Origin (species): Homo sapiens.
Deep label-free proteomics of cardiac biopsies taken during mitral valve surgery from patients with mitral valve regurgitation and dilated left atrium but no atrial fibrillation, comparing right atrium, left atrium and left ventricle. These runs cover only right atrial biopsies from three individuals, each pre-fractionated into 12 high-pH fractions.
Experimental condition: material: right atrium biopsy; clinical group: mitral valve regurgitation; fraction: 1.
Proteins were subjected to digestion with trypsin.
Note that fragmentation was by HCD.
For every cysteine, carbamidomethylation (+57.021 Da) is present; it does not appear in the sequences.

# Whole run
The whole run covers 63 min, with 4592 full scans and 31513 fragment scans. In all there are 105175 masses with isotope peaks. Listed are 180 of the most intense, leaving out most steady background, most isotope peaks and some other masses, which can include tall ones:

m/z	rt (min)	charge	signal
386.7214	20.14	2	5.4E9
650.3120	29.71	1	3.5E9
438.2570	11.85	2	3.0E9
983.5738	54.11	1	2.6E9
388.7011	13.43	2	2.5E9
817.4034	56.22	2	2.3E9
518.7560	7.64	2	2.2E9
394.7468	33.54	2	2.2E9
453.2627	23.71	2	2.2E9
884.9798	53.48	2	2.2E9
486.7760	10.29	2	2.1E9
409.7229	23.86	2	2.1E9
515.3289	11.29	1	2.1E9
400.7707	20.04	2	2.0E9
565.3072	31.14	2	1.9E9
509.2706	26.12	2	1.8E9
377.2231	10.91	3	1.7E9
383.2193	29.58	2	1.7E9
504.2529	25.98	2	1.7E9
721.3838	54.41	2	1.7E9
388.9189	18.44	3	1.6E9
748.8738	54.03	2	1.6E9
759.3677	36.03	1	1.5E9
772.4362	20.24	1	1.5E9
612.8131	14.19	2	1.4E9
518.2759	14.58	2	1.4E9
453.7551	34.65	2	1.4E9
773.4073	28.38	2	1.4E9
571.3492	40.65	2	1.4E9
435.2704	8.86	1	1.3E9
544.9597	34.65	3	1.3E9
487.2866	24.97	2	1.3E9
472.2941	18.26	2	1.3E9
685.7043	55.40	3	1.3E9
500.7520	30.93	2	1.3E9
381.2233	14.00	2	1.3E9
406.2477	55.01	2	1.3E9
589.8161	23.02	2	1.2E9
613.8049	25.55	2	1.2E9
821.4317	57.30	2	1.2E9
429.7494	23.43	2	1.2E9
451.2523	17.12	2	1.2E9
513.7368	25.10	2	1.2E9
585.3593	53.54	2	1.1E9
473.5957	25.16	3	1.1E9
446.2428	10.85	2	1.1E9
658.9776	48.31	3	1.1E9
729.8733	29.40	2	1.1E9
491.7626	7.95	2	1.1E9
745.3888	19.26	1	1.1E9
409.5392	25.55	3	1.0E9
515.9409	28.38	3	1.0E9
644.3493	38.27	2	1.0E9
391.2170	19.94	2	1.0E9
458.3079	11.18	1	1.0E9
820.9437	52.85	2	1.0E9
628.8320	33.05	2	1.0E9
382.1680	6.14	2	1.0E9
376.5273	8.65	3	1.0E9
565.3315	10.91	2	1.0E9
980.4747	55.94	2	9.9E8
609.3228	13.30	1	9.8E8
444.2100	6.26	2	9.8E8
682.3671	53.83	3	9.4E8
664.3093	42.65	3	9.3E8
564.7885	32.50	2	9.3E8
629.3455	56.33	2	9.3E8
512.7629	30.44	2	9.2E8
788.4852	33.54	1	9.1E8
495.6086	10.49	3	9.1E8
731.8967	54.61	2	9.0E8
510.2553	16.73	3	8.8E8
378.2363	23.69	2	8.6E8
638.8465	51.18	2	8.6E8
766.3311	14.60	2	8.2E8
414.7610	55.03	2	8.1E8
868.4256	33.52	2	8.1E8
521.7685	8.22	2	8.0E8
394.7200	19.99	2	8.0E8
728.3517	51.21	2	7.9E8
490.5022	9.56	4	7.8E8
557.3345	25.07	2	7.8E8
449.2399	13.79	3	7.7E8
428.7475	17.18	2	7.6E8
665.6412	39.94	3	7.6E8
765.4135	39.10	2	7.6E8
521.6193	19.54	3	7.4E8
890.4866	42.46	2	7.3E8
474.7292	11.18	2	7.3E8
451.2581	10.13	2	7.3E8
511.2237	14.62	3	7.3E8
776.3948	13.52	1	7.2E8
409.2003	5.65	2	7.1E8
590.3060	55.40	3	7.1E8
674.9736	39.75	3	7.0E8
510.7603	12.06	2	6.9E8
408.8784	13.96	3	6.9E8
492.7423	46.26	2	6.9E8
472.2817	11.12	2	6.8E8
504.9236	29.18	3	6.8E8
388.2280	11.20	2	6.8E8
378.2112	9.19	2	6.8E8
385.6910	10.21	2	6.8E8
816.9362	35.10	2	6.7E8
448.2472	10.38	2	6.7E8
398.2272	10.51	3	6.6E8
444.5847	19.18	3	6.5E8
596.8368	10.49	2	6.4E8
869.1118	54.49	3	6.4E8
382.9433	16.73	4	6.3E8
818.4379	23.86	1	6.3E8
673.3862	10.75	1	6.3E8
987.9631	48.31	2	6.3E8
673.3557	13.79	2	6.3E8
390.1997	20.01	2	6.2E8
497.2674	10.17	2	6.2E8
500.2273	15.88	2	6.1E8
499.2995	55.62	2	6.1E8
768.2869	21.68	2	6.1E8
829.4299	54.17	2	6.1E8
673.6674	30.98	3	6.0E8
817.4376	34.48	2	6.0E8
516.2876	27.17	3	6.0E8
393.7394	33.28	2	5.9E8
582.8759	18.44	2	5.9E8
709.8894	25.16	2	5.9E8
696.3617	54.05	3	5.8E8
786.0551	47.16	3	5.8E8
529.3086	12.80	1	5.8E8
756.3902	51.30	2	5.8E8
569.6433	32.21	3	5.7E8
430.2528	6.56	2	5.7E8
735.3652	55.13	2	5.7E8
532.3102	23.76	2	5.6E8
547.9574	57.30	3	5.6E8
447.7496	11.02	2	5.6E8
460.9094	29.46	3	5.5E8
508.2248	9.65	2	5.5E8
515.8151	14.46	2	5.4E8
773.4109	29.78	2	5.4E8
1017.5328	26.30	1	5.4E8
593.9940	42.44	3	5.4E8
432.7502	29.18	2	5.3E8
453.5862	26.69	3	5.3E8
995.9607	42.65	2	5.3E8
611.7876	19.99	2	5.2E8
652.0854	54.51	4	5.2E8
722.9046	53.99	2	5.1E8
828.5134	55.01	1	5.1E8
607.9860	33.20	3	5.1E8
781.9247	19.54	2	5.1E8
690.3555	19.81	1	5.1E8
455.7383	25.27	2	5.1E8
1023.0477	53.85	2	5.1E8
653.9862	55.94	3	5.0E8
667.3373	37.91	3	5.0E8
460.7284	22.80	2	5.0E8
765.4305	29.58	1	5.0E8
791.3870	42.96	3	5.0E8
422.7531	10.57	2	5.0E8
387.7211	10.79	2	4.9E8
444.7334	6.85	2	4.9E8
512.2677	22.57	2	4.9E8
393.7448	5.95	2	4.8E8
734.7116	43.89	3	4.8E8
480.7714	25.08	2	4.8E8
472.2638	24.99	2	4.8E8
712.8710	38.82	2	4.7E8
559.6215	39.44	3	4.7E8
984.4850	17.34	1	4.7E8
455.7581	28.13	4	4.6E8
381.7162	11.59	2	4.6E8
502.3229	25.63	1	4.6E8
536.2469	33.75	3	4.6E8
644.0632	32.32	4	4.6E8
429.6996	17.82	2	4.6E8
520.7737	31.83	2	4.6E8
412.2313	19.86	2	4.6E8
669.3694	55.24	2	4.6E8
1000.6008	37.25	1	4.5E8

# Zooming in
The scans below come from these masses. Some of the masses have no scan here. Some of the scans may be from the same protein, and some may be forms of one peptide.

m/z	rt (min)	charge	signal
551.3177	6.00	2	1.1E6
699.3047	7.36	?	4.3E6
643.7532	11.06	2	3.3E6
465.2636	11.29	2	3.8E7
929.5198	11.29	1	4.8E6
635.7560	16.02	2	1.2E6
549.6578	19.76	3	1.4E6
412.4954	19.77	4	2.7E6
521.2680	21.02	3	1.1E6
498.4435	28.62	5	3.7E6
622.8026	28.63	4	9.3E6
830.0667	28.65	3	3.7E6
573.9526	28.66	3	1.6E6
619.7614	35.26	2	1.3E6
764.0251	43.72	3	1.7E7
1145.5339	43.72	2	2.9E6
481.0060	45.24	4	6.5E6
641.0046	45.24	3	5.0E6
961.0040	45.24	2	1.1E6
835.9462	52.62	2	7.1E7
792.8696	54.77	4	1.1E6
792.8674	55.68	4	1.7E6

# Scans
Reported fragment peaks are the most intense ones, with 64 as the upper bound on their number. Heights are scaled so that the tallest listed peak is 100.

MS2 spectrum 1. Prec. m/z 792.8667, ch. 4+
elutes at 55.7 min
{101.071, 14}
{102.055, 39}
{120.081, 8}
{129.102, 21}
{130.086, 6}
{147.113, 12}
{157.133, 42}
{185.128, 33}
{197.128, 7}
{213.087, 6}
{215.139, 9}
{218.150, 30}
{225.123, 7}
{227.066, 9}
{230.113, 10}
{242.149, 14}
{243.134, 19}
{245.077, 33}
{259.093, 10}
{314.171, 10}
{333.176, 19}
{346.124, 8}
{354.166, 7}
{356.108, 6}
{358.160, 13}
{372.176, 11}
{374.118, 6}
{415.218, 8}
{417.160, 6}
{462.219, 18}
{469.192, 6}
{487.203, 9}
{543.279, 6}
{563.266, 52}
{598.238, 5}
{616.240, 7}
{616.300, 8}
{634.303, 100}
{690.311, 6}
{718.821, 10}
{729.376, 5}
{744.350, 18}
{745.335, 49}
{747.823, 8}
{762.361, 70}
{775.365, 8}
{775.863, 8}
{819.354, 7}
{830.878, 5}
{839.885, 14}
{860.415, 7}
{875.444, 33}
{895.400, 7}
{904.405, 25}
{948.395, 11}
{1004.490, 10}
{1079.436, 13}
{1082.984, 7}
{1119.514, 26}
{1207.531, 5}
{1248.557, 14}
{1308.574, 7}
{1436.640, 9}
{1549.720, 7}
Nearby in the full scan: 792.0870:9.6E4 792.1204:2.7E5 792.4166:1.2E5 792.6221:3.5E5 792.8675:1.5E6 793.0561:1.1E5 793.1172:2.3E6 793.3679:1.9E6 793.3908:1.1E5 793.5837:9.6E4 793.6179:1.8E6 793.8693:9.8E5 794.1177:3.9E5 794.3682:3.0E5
Assignments:
  101.07 Q immonium
  102.06 E immonium
  129.10 y1-18
  130.09 y1-17
  147.11 y1
  157.13 a2
  185.13 b2
  215.14 internal LE-28
  218.15 y2
  225.12 internal LE-18
  227.07 internal ED-18
  230.11 internal TQ
  242.15 internal QL
  243.13 internal LE
  245.08 internal ED
  259.09 internal EE
  314.17 b3
  333.18 y3
  346.12 internal TED
  354.17 internal LEE-18
  356.11 internal EDE-18
  358.16 internal LED
  372.18 internal LEE
  374.12 internal EDE
  415.22 b4
  417.16 internal ATED
  462.22 y4
  487.20 internal ELED
  543.28 b5
  563.27 y5
  634.30 y6
  690.31 b6
  718.82 b12^2
  744.35 y7-18
  745.34 y7-17
  762.36 y7
  775.37 b13^2
  775.86 b13^2 13C
  819.35 b7
  830.88 b14-18^2
  839.89 b14^2
  875.44 y8
  895.40 b15-18^2
  904.41 b15^2
  948.40 b8
  1004.49 y9
  1079.44 b9
  1082.98 b18^2
  1119.51 y10
  1207.53 b10
  1248.56 y11
  1308.57 b11
  1436.64 b12
  1549.72 b13
Peptide: ALETQM[Oxidation]EEMKTQLEELEDELQATEDAK
Confidence: very strong, 99%

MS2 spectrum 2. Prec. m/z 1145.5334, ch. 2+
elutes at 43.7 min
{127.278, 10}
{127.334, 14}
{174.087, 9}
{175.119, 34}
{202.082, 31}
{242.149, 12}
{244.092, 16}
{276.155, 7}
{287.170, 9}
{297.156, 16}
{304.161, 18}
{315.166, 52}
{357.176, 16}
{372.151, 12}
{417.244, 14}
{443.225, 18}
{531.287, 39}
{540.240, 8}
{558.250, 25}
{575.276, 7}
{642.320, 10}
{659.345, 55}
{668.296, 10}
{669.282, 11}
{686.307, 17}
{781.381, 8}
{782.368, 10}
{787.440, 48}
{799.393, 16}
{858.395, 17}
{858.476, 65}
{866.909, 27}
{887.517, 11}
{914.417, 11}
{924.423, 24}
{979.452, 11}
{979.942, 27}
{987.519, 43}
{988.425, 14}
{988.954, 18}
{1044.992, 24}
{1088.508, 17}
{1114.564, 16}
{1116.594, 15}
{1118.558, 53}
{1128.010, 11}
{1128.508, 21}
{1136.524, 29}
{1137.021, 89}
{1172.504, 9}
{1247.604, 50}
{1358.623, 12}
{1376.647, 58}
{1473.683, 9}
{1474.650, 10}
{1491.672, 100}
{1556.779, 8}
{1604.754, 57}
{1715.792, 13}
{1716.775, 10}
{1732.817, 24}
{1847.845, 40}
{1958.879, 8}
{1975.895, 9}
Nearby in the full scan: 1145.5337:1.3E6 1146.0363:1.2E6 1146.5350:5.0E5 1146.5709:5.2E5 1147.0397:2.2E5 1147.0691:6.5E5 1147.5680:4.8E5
Assignments:
  174.09 a2
  175.12 y1
  202.08 b2
  242.15 internal LQ
  244.09 internal QD
  287.17 a3
  297.16 b3-18
  304.16 y2
  315.17 b3
  357.18 internal LQD
  372.15 internal QDQ
  417.24 y3
  443.23 b4
  531.29 y4
  540.24 b5-18
  558.25 b5
  642.32 y5-17
  659.35 y5
  668.30 b6-18
  669.28 b6-17
  686.31 b6
  781.38 b7-18
  782.37 b7-17
  787.44 y6
  799.39 b7
  858.40 y14-17^2
  858.48 y7
  866.91 y14^2
  914.42 b8
  924.42 y15^2
  979.45 y16-18^2
  979.94 y16-17^2
  987.52 y8
  1044.99 y17^2
  1088.51 y18^2
  1118.56 y9
  1136.52 precursor-18^2
  1137.02 precursor-17^2
  1172.50 b10
  1247.60 y10
  1358.62 y11-18
  1376.65 y11
  1474.65 y12-17
  1491.67 y12
  1604.75 y13
  1715.79 y14-17
  1732.82 y14
  1847.85 y15
  1958.88 y16-17
  1975.90 y16
Peptide: NSLQDQLDEEMEAKQNLER
Confidence: very strong, 99%

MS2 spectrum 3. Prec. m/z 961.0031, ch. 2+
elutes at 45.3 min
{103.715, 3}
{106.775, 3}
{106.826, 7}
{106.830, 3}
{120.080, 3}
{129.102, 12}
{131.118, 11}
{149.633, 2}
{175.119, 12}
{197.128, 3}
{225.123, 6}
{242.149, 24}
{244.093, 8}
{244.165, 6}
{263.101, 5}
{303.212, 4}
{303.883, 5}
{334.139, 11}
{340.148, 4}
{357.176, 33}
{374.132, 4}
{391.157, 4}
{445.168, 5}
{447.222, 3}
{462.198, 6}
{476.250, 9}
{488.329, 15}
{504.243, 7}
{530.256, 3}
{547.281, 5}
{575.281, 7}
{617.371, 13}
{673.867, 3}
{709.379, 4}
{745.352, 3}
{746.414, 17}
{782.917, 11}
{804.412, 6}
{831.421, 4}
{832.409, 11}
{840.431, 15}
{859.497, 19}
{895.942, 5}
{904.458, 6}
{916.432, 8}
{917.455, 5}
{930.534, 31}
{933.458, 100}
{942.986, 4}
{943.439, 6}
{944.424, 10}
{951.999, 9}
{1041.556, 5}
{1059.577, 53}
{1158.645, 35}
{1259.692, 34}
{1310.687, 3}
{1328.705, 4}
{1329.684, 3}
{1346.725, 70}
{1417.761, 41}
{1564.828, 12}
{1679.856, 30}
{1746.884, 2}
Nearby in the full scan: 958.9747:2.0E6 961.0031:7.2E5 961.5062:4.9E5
Assignments:
  120.08 F immonium
  175.12 y1
  225.12 b2-17
  242.15 b2
  244.09 internal QD
  263.10 internal DF
  303.21 y2
  334.14 internal DFA
  340.15 b3-17
  357.18 b3
  391.16 internal QDF
  462.20 internal QDFA
  476.25 a4
  488.33 y4
  504.24 b4
  575.28 b5
  617.37 y5
  673.87 y12^2
  709.38 y13^2
  745.35 b7-18
  746.41 y6
  782.92 y14^2
  831.42 y15-18^2
  840.43 y15^2
  859.50 y7
  895.94 y16-17^2
  904.46 y16^2
  930.53 y8
  952.00 precursor-18^2
  1059.58 y9
  1158.65 y10
  1259.69 y11
  1328.71 y12-18
  1346.73 y12
  1417.76 y13
  1564.83 y14
  1679.86 y15
  1746.88 b16
Peptide: LQDFASTVEALEEGKKR
Confidence: very strong, 99%

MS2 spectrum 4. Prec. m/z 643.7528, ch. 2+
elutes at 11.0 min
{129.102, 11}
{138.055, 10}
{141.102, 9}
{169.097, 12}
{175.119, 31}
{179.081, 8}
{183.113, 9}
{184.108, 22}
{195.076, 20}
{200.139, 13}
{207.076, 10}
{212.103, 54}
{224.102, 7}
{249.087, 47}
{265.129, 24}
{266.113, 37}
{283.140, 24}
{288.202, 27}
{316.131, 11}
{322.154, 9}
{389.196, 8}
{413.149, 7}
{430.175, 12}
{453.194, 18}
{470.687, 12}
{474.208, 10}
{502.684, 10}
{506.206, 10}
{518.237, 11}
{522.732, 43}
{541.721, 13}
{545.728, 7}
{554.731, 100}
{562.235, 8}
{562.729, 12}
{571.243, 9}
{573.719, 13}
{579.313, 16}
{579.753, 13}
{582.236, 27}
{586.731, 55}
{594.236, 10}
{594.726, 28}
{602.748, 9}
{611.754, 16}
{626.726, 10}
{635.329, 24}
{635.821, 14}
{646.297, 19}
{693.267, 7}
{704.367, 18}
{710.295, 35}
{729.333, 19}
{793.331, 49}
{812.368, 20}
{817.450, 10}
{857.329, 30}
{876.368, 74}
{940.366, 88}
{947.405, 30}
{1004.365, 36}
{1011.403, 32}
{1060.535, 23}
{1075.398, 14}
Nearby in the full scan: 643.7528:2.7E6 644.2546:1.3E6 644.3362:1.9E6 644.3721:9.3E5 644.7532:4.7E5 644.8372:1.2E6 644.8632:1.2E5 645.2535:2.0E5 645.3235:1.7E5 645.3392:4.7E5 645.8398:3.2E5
Assignments:
  175.12 y1
  184.11 a2
  195.08 b2-17
  212.10 b2
  265.13 b3-18
  266.11 b3-17
  283.14 b3
  322.15 y2
  389.20 y3-64
  453.19 y3
  470.69 y7-64^2
  502.68 y7^2
  518.24 y4-64
  554.73 y9-64^2
  582.24 y4
  586.73 y9^2
  611.75 precursor-64^2
  646.30 y5-64
  693.27 y5-17
  710.30 y5
  940.37 y7-64
  1004.37 y7
  1011.40 y8-64
  1075.40 y8
Peptide: NPAMM[Dioxidation]QEMM[Oxidation]R
Confidence: moderate, 65%
Alternatives: NPAM[Dioxidation]MQEMM[Oxidation]R - very weak, 20%
The site of the modification is ambiguous.

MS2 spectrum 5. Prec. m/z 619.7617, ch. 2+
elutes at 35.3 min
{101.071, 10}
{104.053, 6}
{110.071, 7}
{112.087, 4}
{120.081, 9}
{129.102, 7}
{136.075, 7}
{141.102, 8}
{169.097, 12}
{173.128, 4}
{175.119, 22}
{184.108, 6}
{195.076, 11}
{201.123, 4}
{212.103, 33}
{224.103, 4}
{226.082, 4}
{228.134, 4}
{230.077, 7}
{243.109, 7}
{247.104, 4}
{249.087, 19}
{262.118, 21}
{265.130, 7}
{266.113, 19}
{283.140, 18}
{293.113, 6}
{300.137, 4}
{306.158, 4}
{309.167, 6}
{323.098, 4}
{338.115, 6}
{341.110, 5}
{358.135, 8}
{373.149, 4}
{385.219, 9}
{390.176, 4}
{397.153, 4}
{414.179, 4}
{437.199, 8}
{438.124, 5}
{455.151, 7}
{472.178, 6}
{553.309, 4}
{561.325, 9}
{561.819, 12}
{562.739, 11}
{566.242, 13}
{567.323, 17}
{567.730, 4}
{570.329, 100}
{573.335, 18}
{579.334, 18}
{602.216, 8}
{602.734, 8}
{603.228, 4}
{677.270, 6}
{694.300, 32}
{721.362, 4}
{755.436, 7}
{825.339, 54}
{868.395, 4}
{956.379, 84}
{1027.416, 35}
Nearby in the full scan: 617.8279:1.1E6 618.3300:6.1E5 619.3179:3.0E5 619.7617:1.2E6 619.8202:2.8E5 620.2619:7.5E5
Assignments:
  101.07 Q immonium
  104.05 M immonium
  112.09 R-17 immonium
  141.10 internal PA-28
  169.10 internal PA
  175.12 y1
  184.11 a2
  195.08 b2-17
  212.10 b2
  265.13 b3-18
  266.11 b3-17
  283.14 b3
  300.14 internal PAM
  306.16 y2
  397.15 b4-17
  414.18 b4
  437.20 y3
  562.74 y9^2
  566.24 y4
  677.27 y5-17
  694.30 y5
  825.34 y6
  956.38 y7
  1027.42 y8
Peptide: NPAMMQEMMR
Confidence: very strong, 99%

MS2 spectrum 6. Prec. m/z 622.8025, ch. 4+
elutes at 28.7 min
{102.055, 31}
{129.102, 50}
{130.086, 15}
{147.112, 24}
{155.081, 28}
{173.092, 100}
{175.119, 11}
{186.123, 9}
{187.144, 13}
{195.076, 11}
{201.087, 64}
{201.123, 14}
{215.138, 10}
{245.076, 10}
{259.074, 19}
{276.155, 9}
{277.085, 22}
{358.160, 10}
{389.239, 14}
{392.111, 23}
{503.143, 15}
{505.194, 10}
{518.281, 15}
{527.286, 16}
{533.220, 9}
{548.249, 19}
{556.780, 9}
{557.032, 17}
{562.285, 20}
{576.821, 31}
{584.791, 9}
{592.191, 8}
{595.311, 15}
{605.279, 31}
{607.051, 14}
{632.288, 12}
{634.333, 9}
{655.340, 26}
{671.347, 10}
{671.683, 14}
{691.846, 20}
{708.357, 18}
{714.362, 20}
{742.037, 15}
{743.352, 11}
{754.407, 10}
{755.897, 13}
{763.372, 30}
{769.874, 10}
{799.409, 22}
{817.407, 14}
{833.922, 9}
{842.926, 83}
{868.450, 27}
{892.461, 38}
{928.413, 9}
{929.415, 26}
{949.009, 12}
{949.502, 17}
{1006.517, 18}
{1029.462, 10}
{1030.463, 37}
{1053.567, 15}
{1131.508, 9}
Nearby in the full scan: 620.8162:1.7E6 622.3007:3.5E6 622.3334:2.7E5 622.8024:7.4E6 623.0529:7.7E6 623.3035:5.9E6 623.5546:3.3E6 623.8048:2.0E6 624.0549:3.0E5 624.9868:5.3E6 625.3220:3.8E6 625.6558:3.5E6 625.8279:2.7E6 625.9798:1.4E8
Assignments:
  102.06 E immonium
  129.10 y1-18
  130.09 y1-17
  147.11 y1
  173.09 a2
  186.12 internal GK
  201.09 b2
  245.08 internal ED
  259.07 internal EM[Oxidation]-18
  276.16 y2
  277.09 internal EM[Oxidation]
  358.16 internal EDL
  389.24 y3
  392.11 internal M[Oxidation]ED
  505.19 internal M[Oxidation]EDL
  518.28 y4
  527.29 y9^2
  562.29 y15^3
  576.82 y10^2
  592.19 b5
  595.31 y16^3
  634.33 y11^2
  655.34 y5
  671.35 y18^3
  671.68 y18^3 13C
  691.85 y12^2
  714.36 y19^3
  754.41 y6
  755.90 y13^2
  763.37 y20^3
  799.41 y14^2
  833.92 y15-18^2
  842.93 y15^2
  868.45 y7
  892.46 y16^2
  949.01 y17^2
  949.50 y17^2 13C
  1006.52 y18^2
  1053.57 y9
Peptide: AEM[Oxidation]EDLVSSKDDVGKNVHELEK
Confidence: very strong, 99%

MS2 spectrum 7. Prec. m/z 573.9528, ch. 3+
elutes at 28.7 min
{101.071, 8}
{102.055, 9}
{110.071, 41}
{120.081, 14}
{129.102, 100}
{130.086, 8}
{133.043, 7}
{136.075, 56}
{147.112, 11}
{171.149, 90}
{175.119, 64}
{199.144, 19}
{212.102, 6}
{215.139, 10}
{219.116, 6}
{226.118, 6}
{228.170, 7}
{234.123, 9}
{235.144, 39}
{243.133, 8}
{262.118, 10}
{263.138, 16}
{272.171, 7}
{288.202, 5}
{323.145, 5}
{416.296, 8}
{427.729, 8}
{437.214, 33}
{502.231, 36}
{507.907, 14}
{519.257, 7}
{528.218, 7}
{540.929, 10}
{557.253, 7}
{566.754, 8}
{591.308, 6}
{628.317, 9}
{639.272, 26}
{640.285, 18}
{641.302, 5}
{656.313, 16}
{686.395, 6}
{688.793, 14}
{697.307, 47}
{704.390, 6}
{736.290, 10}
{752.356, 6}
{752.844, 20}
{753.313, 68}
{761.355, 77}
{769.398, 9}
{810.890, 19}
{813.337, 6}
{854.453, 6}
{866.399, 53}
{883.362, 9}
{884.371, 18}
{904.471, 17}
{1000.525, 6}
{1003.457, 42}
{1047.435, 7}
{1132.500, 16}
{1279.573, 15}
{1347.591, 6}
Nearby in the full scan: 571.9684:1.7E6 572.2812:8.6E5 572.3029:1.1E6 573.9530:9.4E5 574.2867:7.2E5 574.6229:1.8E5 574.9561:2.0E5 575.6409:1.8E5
Assignments:
  102.06 E immonium
  110.07 H immonium
  120.08 F immonium
  171.15 a2
  175.12 y1
  199.14 b2
  228.17 internal VK
  234.12 internal NF-28
  262.12 internal NF
  427.73 b7^2
  437.21 y3
  502.23 y8^2
  507.91 y12^3
  519.26 internal KNFE
  528.22 internal NFEH
  540.93 y13^3
  566.75 y9^2
  639.27 y5
  640.29 y10^2
  688.79 y11-17^2
  697.31 y11^2
  736.29 y6-17
  752.36 y12-18^2
  752.84 y12-17^2
  753.31 y6
  761.36 y12^2
  810.89 y13^2
  854.45 b7
  866.40 y7
  1003.46 y8
  1132.50 y9
  1279.57 y10
Peptide: VVKNFEHLNSDFDR
Confidence: very strong, 99%

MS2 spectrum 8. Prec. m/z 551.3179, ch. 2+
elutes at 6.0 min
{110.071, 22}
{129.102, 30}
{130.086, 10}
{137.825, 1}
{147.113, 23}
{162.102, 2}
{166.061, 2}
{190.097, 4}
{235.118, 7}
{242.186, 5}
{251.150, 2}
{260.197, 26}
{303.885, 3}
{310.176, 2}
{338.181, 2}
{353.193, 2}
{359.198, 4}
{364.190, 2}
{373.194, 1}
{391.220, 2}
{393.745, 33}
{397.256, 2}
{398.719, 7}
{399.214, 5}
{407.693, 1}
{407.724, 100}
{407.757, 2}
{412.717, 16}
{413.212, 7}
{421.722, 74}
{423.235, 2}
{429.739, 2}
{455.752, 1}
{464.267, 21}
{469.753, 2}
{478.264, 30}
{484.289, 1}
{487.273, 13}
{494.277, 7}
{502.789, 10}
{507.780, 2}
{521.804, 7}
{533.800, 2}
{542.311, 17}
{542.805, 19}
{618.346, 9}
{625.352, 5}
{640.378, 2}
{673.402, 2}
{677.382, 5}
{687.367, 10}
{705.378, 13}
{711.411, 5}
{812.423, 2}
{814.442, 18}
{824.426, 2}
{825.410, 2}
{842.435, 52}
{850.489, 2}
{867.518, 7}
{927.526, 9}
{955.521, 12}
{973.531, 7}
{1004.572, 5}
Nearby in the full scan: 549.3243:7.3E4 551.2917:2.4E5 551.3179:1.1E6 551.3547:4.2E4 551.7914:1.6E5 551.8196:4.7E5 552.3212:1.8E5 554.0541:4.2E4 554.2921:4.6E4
Assignments:
  110.07 H immonium
  129.10 y1-18
  130.09 y1-17
  147.11 y1
  235.12 b2
  242.19 y2-18
  251.15 internal HL
  260.20 y2
  338.18 internal SHL
  353.19 b6^2
  391.22 b3
  397.26 y3
  412.72 b7-18^2
  413.21 b7-17^2
  421.72 b7^2
  469.75 b8-17^2
  478.26 b8^2
  484.29 y4
  487.27 b4-17
  494.28 y8-17^2
  502.79 y8^2
  542.31 precursor-18^2
  542.81 precursor-17^2
  618.35 b5
  677.38 a6
  687.37 b6-18
  705.38 b6
  711.41 y6
  814.44 a7
  824.43 b7-18
  825.41 b7-17
  842.44 b7
  850.49 y7-17
  867.52 y7
  927.53 a8
  955.52 b8
  1004.57 y8
Peptide: PHRLNSHLK
Confidence: very strong, 99%

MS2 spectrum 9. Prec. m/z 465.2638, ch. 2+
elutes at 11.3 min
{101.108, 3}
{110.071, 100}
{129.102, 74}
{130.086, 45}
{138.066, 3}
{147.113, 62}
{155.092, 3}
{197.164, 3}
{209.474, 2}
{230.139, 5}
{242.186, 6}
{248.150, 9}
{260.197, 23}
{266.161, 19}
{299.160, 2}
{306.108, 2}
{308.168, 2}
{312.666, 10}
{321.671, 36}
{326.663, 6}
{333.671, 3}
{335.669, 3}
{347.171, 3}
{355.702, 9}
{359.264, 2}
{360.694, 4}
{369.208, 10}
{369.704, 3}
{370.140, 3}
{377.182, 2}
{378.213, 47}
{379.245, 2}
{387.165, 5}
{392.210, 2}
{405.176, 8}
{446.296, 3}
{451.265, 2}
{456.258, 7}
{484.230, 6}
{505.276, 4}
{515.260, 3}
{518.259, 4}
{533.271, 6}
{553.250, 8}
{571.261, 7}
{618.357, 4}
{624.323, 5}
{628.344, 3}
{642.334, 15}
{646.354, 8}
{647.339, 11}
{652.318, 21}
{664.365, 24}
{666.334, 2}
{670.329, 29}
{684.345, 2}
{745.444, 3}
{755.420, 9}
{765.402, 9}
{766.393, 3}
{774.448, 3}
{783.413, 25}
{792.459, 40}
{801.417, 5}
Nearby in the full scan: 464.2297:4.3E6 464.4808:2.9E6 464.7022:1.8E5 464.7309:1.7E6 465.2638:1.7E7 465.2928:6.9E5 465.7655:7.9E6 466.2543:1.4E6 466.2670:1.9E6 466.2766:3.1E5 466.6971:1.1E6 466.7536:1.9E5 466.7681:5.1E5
Assignments:
  101.11 K immonium
  110.07 H immonium
  129.10 y1-18
  130.09 y1-17
  147.11 y1
  242.19 y2-18
  248.15 b2-18
  260.20 y2
  266.16 b2
  306.11 internal W[Dioxidation]S
  326.66 b5-18^2
  335.67 b5^2
  347.17 internal KW[Dioxidation]
  359.26 y3
  387.17 internal W[Dioxidation]SV-18
  392.21 b6^2
  405.18 internal W[Dioxidation]SV
  446.30 y4
  456.26 precursor-18^2
  484.23 b3
  518.26 internal W[Dioxidation]SVL
  533.27 internal KW[Dioxidation]SV
  553.25 b4-18
  571.26 b4
  642.33 a5
  646.35 y5-18
  647.34 y5-17
  652.32 b5-18
  664.37 y5
  670.33 b5
  755.42 a6
  765.40 b6-18
  766.39 b6-17
  774.45 y6-18
  783.41 b6
  792.46 y6
Peptide: HKW[Dioxidation]SVLK
Confidence: strong, 90%

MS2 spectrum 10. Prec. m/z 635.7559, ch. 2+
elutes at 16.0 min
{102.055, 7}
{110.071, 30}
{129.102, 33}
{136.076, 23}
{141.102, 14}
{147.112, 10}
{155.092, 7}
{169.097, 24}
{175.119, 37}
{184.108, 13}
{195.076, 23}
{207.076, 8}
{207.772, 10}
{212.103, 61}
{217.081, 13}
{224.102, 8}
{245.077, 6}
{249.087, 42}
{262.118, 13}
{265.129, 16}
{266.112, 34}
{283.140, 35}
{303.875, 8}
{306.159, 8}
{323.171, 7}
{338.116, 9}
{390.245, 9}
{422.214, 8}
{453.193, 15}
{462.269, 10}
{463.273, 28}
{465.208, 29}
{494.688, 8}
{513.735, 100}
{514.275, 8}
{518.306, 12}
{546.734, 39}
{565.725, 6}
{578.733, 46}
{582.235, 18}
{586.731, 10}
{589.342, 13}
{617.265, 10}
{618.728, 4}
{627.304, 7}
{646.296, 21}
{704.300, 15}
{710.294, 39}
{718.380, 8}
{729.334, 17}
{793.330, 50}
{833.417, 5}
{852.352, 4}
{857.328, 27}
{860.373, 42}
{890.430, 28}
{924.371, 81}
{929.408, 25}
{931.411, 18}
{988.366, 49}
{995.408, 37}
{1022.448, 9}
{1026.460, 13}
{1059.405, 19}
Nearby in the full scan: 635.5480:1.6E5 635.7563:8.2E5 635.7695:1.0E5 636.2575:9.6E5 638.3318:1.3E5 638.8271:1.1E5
Compared with scan 5, the neutral mass is about 31.99 Da heavier. Recurring here: scan 5's b2, b3, y1 and y2. Moved by the same mass, divided by the ion's charge: scan 5's y6 to 857.33, y7 to 988.37, y8 to 1059.41, y9^2 to 578.73.
Assignments:
  102.06 E immonium
  175.12 y1
  184.11 a2
  195.08 b2-17
  212.10 b2
  265.13 b3-18
  266.11 b3-17
  283.14 b3
  306.16 y2
  453.19 y3
  494.69 y7^2
  546.73 y9-64^2
  578.73 y9^2
  582.24 y4
  646.30 y5-64
  710.29 y5
  793.33 y6-64
  857.33 y6
  924.37 y7-64
  988.37 y7
  995.41 y8-64
  1059.41 y8
Peptide: NPAMM[Oxidation]QEM[Oxidation]MR
Confidence: strong, 85%
Alternatives: NPAMM[Oxidation]QEMM[Oxidation]R - very weak, 10%
The site of the modification is ambiguous.

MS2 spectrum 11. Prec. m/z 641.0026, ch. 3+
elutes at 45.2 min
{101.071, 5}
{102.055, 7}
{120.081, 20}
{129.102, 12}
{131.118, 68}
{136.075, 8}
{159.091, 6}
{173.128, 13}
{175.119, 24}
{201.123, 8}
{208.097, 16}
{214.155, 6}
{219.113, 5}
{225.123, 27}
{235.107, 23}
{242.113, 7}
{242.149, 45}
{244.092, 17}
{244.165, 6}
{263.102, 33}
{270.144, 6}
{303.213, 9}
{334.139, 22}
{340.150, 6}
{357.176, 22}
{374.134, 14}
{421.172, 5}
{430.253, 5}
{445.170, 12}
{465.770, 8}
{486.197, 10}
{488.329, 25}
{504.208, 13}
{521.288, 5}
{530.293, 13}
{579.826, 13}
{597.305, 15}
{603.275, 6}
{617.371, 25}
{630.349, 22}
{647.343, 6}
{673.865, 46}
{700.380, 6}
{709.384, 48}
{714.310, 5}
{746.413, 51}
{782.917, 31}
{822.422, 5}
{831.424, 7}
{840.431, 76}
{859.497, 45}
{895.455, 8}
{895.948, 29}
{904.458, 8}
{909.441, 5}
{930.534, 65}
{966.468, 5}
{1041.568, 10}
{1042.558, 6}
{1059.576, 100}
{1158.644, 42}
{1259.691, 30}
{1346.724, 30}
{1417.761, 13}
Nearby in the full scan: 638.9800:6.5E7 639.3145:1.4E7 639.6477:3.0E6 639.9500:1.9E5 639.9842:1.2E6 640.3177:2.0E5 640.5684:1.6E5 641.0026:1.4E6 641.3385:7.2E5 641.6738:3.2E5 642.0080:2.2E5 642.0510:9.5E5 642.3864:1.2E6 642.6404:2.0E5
The same neutral mass as scan 3, at another charge and at about the same time. Recurring here: that scan's y11, y12, y12^2, y13, y13^2, y14^2, y15^2 and y16^2.
Assignments:
  101.07 Q immonium
  102.06 E immonium
  120.08 F immonium
  173.13 internal TV-28
  175.12 y1
  201.12 internal TV
  214.16 a2
  219.11 internal FA
  225.12 b2-17
  235.11 internal DF-28
  242.15 b2
  244.09 internal QD
  263.10 internal DF
  303.21 y2
  334.14 internal DFA
  340.15 b3-17
  357.18 b3
  421.17 internal DFAS
  430.25 y7^2
  465.77 y8^2
  488.33 y4
  521.29 y9-18^2
  530.29 y9^2
  579.83 y10^2
  617.37 y5
  630.35 y11^2
  673.87 y12^2
  700.38 y13-18^2
  709.38 y13^2
  746.41 y6
  782.92 y14^2
  831.42 y15-18^2
  840.43 y15^2
  859.50 y7
  895.46 y16-18^2
  895.95 y16-17^2
  904.46 y16^2
  930.53 y8
  1041.57 y9-18
  1042.56 y9-17
  1059.58 y9
  1158.64 y10
  1259.69 y11
  1346.72 y12
  1417.76 y13
Peptide: LQDFASTVEALEEGKKR
Confidence: very strong, 99%

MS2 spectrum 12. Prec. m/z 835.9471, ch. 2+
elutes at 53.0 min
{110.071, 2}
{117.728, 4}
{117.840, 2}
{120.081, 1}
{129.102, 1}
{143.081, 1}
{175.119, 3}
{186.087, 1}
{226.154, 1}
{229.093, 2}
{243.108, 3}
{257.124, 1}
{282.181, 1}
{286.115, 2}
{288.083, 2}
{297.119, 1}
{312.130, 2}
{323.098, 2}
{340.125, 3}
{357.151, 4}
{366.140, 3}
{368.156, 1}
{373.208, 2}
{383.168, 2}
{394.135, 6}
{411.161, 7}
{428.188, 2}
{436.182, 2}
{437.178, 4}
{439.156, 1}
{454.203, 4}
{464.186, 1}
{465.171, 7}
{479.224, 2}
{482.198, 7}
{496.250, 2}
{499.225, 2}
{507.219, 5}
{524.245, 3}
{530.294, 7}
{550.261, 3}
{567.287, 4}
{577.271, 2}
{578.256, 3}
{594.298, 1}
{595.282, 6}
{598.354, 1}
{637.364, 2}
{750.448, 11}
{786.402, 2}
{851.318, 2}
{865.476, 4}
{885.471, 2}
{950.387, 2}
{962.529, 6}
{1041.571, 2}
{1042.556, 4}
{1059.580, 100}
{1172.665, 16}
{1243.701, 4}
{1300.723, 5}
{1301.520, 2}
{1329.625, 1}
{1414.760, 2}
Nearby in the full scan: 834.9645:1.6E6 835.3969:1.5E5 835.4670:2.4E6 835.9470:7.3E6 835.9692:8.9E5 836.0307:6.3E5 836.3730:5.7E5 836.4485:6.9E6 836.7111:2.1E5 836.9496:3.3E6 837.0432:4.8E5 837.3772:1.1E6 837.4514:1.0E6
Assignments:
  143.08 b2
  175.12 y1
  186.09 internal AN
  229.09 internal NN
  243.11 internal NGA
  257.12 b3
  282.18 internal ALP
  286.12 internal NNG
  357.15 internal ANNG
  411.16 b5-17
  428.19 b5
  482.20 b6-17
  499.23 b6
  530.29 y9^2
  594.30 b7-18
  595.28 b7-17
  637.36 y5
  750.45 y6
  865.48 y7
  962.53 y8
  1041.57 y9-18
  1042.56 y9-17
  1059.58 y9
  1172.67 y10
  1243.70 y11
  1300.72 y12
  1414.76 y13
Peptide: AANNGALPPDLSYIVR
Confidence: very strong, 99%

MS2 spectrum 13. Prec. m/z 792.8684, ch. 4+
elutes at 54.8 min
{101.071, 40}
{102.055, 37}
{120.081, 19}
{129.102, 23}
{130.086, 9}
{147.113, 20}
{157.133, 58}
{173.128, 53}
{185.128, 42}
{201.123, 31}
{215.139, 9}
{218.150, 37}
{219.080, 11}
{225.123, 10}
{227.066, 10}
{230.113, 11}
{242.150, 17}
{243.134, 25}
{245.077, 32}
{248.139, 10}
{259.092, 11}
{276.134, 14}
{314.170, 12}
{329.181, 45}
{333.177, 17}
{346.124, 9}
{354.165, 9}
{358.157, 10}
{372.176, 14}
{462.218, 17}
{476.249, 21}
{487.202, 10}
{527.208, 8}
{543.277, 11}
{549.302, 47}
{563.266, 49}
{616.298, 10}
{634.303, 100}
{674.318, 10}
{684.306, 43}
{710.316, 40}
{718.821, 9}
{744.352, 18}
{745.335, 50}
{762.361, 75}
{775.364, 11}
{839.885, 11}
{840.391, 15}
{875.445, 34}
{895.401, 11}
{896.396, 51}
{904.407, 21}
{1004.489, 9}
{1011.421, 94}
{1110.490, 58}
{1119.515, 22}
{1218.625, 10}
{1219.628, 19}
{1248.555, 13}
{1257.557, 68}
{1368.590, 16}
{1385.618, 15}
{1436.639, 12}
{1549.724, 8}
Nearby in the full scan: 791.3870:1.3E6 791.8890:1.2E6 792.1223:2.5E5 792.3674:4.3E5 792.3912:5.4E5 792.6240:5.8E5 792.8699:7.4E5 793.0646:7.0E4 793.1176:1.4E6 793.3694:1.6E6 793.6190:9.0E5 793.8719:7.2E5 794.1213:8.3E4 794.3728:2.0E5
Same precursor as scan 1. A modification may sit on another residue here, which would move the fragments between the two sites. Shared peaks include that scan's y4, y5, y6, y7, y8, y9, y10 and y11.
Assignments:
  101.07 Q immonium
  102.06 E immonium
  129.10 y1-18
  130.09 y1-17
  147.11 y1
  157.13 a2
  185.13 b2
  201.12 y2-17
  215.14 internal LE-28
  218.15 y2
  225.12 internal LE-18
  227.07 internal ED-18
  230.11 internal TQ
  242.15 internal QL
  243.13 internal LE
  245.08 internal ED
  259.09 internal EE
  314.17 b3
  333.18 y3
  346.12 internal TED
  354.17 internal LEE-18
  358.16 internal LED
  372.18 internal LEE
  462.22 y4
  487.20 internal ELED
  543.28 b5
  563.27 y5
  616.30 y6-18
  634.30 y6
  674.32 b6
  710.32 b12-17^2
  718.82 b12^2
  744.35 y7-18
  745.34 y7-17
  762.36 y7
  775.36 b13^2
  839.89 b14^2
  840.39 b14^2 13C
  875.45 y8
  895.40 b15-18^2
  904.41 b15^2
  1004.49 y9
  1119.52 y10
  1248.56 y11
  1436.64 b12
  1549.72 b13
Peptide: ALETQMEEM[Oxidation]KTQLEELEDELQATEDAK
Confidence: moderate, 80%
Alternatives: ALETQM[Oxidation]EEMKTQLEELEDELQATEDAK - very weak, 20%
The site of the modification is ambiguous.

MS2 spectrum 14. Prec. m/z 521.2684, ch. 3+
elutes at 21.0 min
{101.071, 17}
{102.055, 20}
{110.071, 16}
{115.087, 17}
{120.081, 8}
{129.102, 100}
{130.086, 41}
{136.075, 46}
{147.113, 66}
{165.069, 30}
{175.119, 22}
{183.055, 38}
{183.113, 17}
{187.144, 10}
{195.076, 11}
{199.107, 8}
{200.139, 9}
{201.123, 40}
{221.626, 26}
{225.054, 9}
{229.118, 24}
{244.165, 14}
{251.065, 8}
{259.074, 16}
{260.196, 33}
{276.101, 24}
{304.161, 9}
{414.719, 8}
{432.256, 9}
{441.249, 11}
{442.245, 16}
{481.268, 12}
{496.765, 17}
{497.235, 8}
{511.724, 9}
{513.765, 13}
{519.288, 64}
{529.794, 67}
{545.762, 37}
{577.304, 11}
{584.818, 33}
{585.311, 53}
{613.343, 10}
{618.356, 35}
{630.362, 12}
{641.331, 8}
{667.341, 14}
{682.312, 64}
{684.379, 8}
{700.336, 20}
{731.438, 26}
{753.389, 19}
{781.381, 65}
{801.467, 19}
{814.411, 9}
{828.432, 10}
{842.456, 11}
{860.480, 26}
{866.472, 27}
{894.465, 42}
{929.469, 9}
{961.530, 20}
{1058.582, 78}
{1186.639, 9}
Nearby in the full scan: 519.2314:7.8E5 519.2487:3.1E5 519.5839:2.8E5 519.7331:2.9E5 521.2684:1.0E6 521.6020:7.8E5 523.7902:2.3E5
Assignments:
  101.07 Q immonium
  102.06 E immonium
  175.12 y1
  201.12 a2
  229.12 b2
  304.16 y2
  432.26 y3
  481.27 y8^2
  519.29 y4
  529.79 y9^2
  584.82 y10-18^2
  585.31 y10-17^2
  618.36 y5
  667.34 y11^2
  731.44 y6
  860.48 y7
  961.53 y8
  1058.58 y9
  1186.64 y10
Peptide: VEM[Oxidation]QPTELVSKER
Confidence: very strong, 99%

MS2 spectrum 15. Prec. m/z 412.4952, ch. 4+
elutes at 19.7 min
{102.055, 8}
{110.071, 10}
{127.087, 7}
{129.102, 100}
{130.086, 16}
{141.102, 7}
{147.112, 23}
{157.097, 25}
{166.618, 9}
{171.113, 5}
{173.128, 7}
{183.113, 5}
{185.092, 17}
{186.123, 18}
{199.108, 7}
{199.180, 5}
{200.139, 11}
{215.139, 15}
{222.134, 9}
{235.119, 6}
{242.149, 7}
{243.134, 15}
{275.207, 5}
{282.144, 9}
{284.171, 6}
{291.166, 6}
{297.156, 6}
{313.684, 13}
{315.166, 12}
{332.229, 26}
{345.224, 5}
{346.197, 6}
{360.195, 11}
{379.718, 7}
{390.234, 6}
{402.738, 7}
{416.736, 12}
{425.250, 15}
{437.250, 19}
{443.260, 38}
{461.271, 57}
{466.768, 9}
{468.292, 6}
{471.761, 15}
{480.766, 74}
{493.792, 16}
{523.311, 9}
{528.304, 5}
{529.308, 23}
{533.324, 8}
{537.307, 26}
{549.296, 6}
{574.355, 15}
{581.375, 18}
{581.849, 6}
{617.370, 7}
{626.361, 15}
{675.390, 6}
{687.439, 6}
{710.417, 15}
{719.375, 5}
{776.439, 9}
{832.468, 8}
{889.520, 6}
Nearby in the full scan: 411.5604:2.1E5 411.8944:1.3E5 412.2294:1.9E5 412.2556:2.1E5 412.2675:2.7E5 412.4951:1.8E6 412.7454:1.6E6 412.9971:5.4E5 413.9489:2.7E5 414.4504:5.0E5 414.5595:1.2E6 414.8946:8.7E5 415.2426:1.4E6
Assignments:
  102.06 E immonium
  110.07 H immonium
  129.10 y1-18
  130.09 y1-17
  147.11 y1
  157.10 a2
  166.62 y3^2
  185.09 b2
  186.12 internal GK
  199.11 b4-17^2
  200.14 internal KA
  215.14 internal IE-28
  222.13 y4-18^2
  235.12 internal PH
  242.15 internal LQ
  243.13 internal IE
  275.21 y2
  297.16 internal EGK-18
  315.17 internal EGK
  332.23 y3
  360.20 b7^2
  416.74 b8^2
  443.26 y4-18
  461.27 y4
  471.76 b9-18^2
  480.77 b9^2
  528.30 b10-18^2
  533.32 y9^2
  537.31 b10^2
  574.36 y5
  581.85 y10^2
  617.37 y11^2
  687.44 y6
  832.47 b8
Peptide: SPTKAPHLQLIEGKK
Confidence: very strong, 99%

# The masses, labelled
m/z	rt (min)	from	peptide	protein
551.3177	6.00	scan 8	PHRLNSHLK	CAV2
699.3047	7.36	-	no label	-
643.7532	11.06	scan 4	NPAMM[Dioxidation]QEMM[Oxidation]R (site uncertain)	UBQLN4 (or a close relative)
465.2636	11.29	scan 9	HKW[Dioxidation]SVLK	CYC1
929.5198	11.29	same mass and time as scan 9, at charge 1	HKW[Dioxidation]SVLK	CYC1
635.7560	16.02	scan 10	NPAMM[Oxidation]QEM[Oxidation]MR (site uncertain)	UBQLN4 (or a close relative)
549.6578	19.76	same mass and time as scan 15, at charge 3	SPTKAPHLQLIEGKK	EPB41L2
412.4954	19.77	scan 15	SPTKAPHLQLIEGKK	EPB41L2
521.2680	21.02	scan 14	VEM[Oxidation]QPTELVSKER	EPB41L2
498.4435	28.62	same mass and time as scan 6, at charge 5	AEM[Oxidation]EDLVSSKDDVGKNVHELEK	MYH11
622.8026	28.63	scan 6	AEM[Oxidation]EDLVSSKDDVGKNVHELEK	MYH11
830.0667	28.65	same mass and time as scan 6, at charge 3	AEM[Oxidation]EDLVSSKDDVGKNVHELEK	MYH11
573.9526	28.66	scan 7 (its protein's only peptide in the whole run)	VVKNFEHLNSDFDR	ME1 (rests on one peptide)
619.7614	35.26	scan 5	NPAMMQEMMR	UBQLN4 (or a close relative)
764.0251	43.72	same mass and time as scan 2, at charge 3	NSLQDQLDEEMEAKQNLER	MYH11
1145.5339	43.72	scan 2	NSLQDQLDEEMEAKQNLER	MYH11
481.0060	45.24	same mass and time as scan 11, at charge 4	LQDFASTVEALEEGKKR	MYH11
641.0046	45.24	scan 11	LQDFASTVEALEEGKKR	MYH11
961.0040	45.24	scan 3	LQDFASTVEALEEGKKR	MYH11
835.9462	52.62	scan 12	AANNGALPPDLSYIVR	CYC1
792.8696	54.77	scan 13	ALETQMEEM[Oxidation]KTQLEELEDELQATEDAK (site uncertain)	MYH11
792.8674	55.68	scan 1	ALETQM[Oxidation]EEMKTQLEELEDELQATEDAK	MYH11

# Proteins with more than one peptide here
- Scans 1, 2, 3, 6, 11 and 13: 4 peptides of Myosin-11 (MYH11, P35749). These scans cover residues 1346-1364, 1380-1396, 1511-1532 and 1536-1562 of its 1972 residues.
- Scans 9 and 12: 2 peptides of Cytochrome c1, heme protein, mitochondrial (CYC1, P08574). These scans cover residues 187-202 and 309-315 of its 325 residues.
- Scans 14 and 15: 2 peptides of Band 4.1-like protein 2 (EPB41L2, O43491). These scans cover residues 161-173 and 598-612 of its 1005 residues.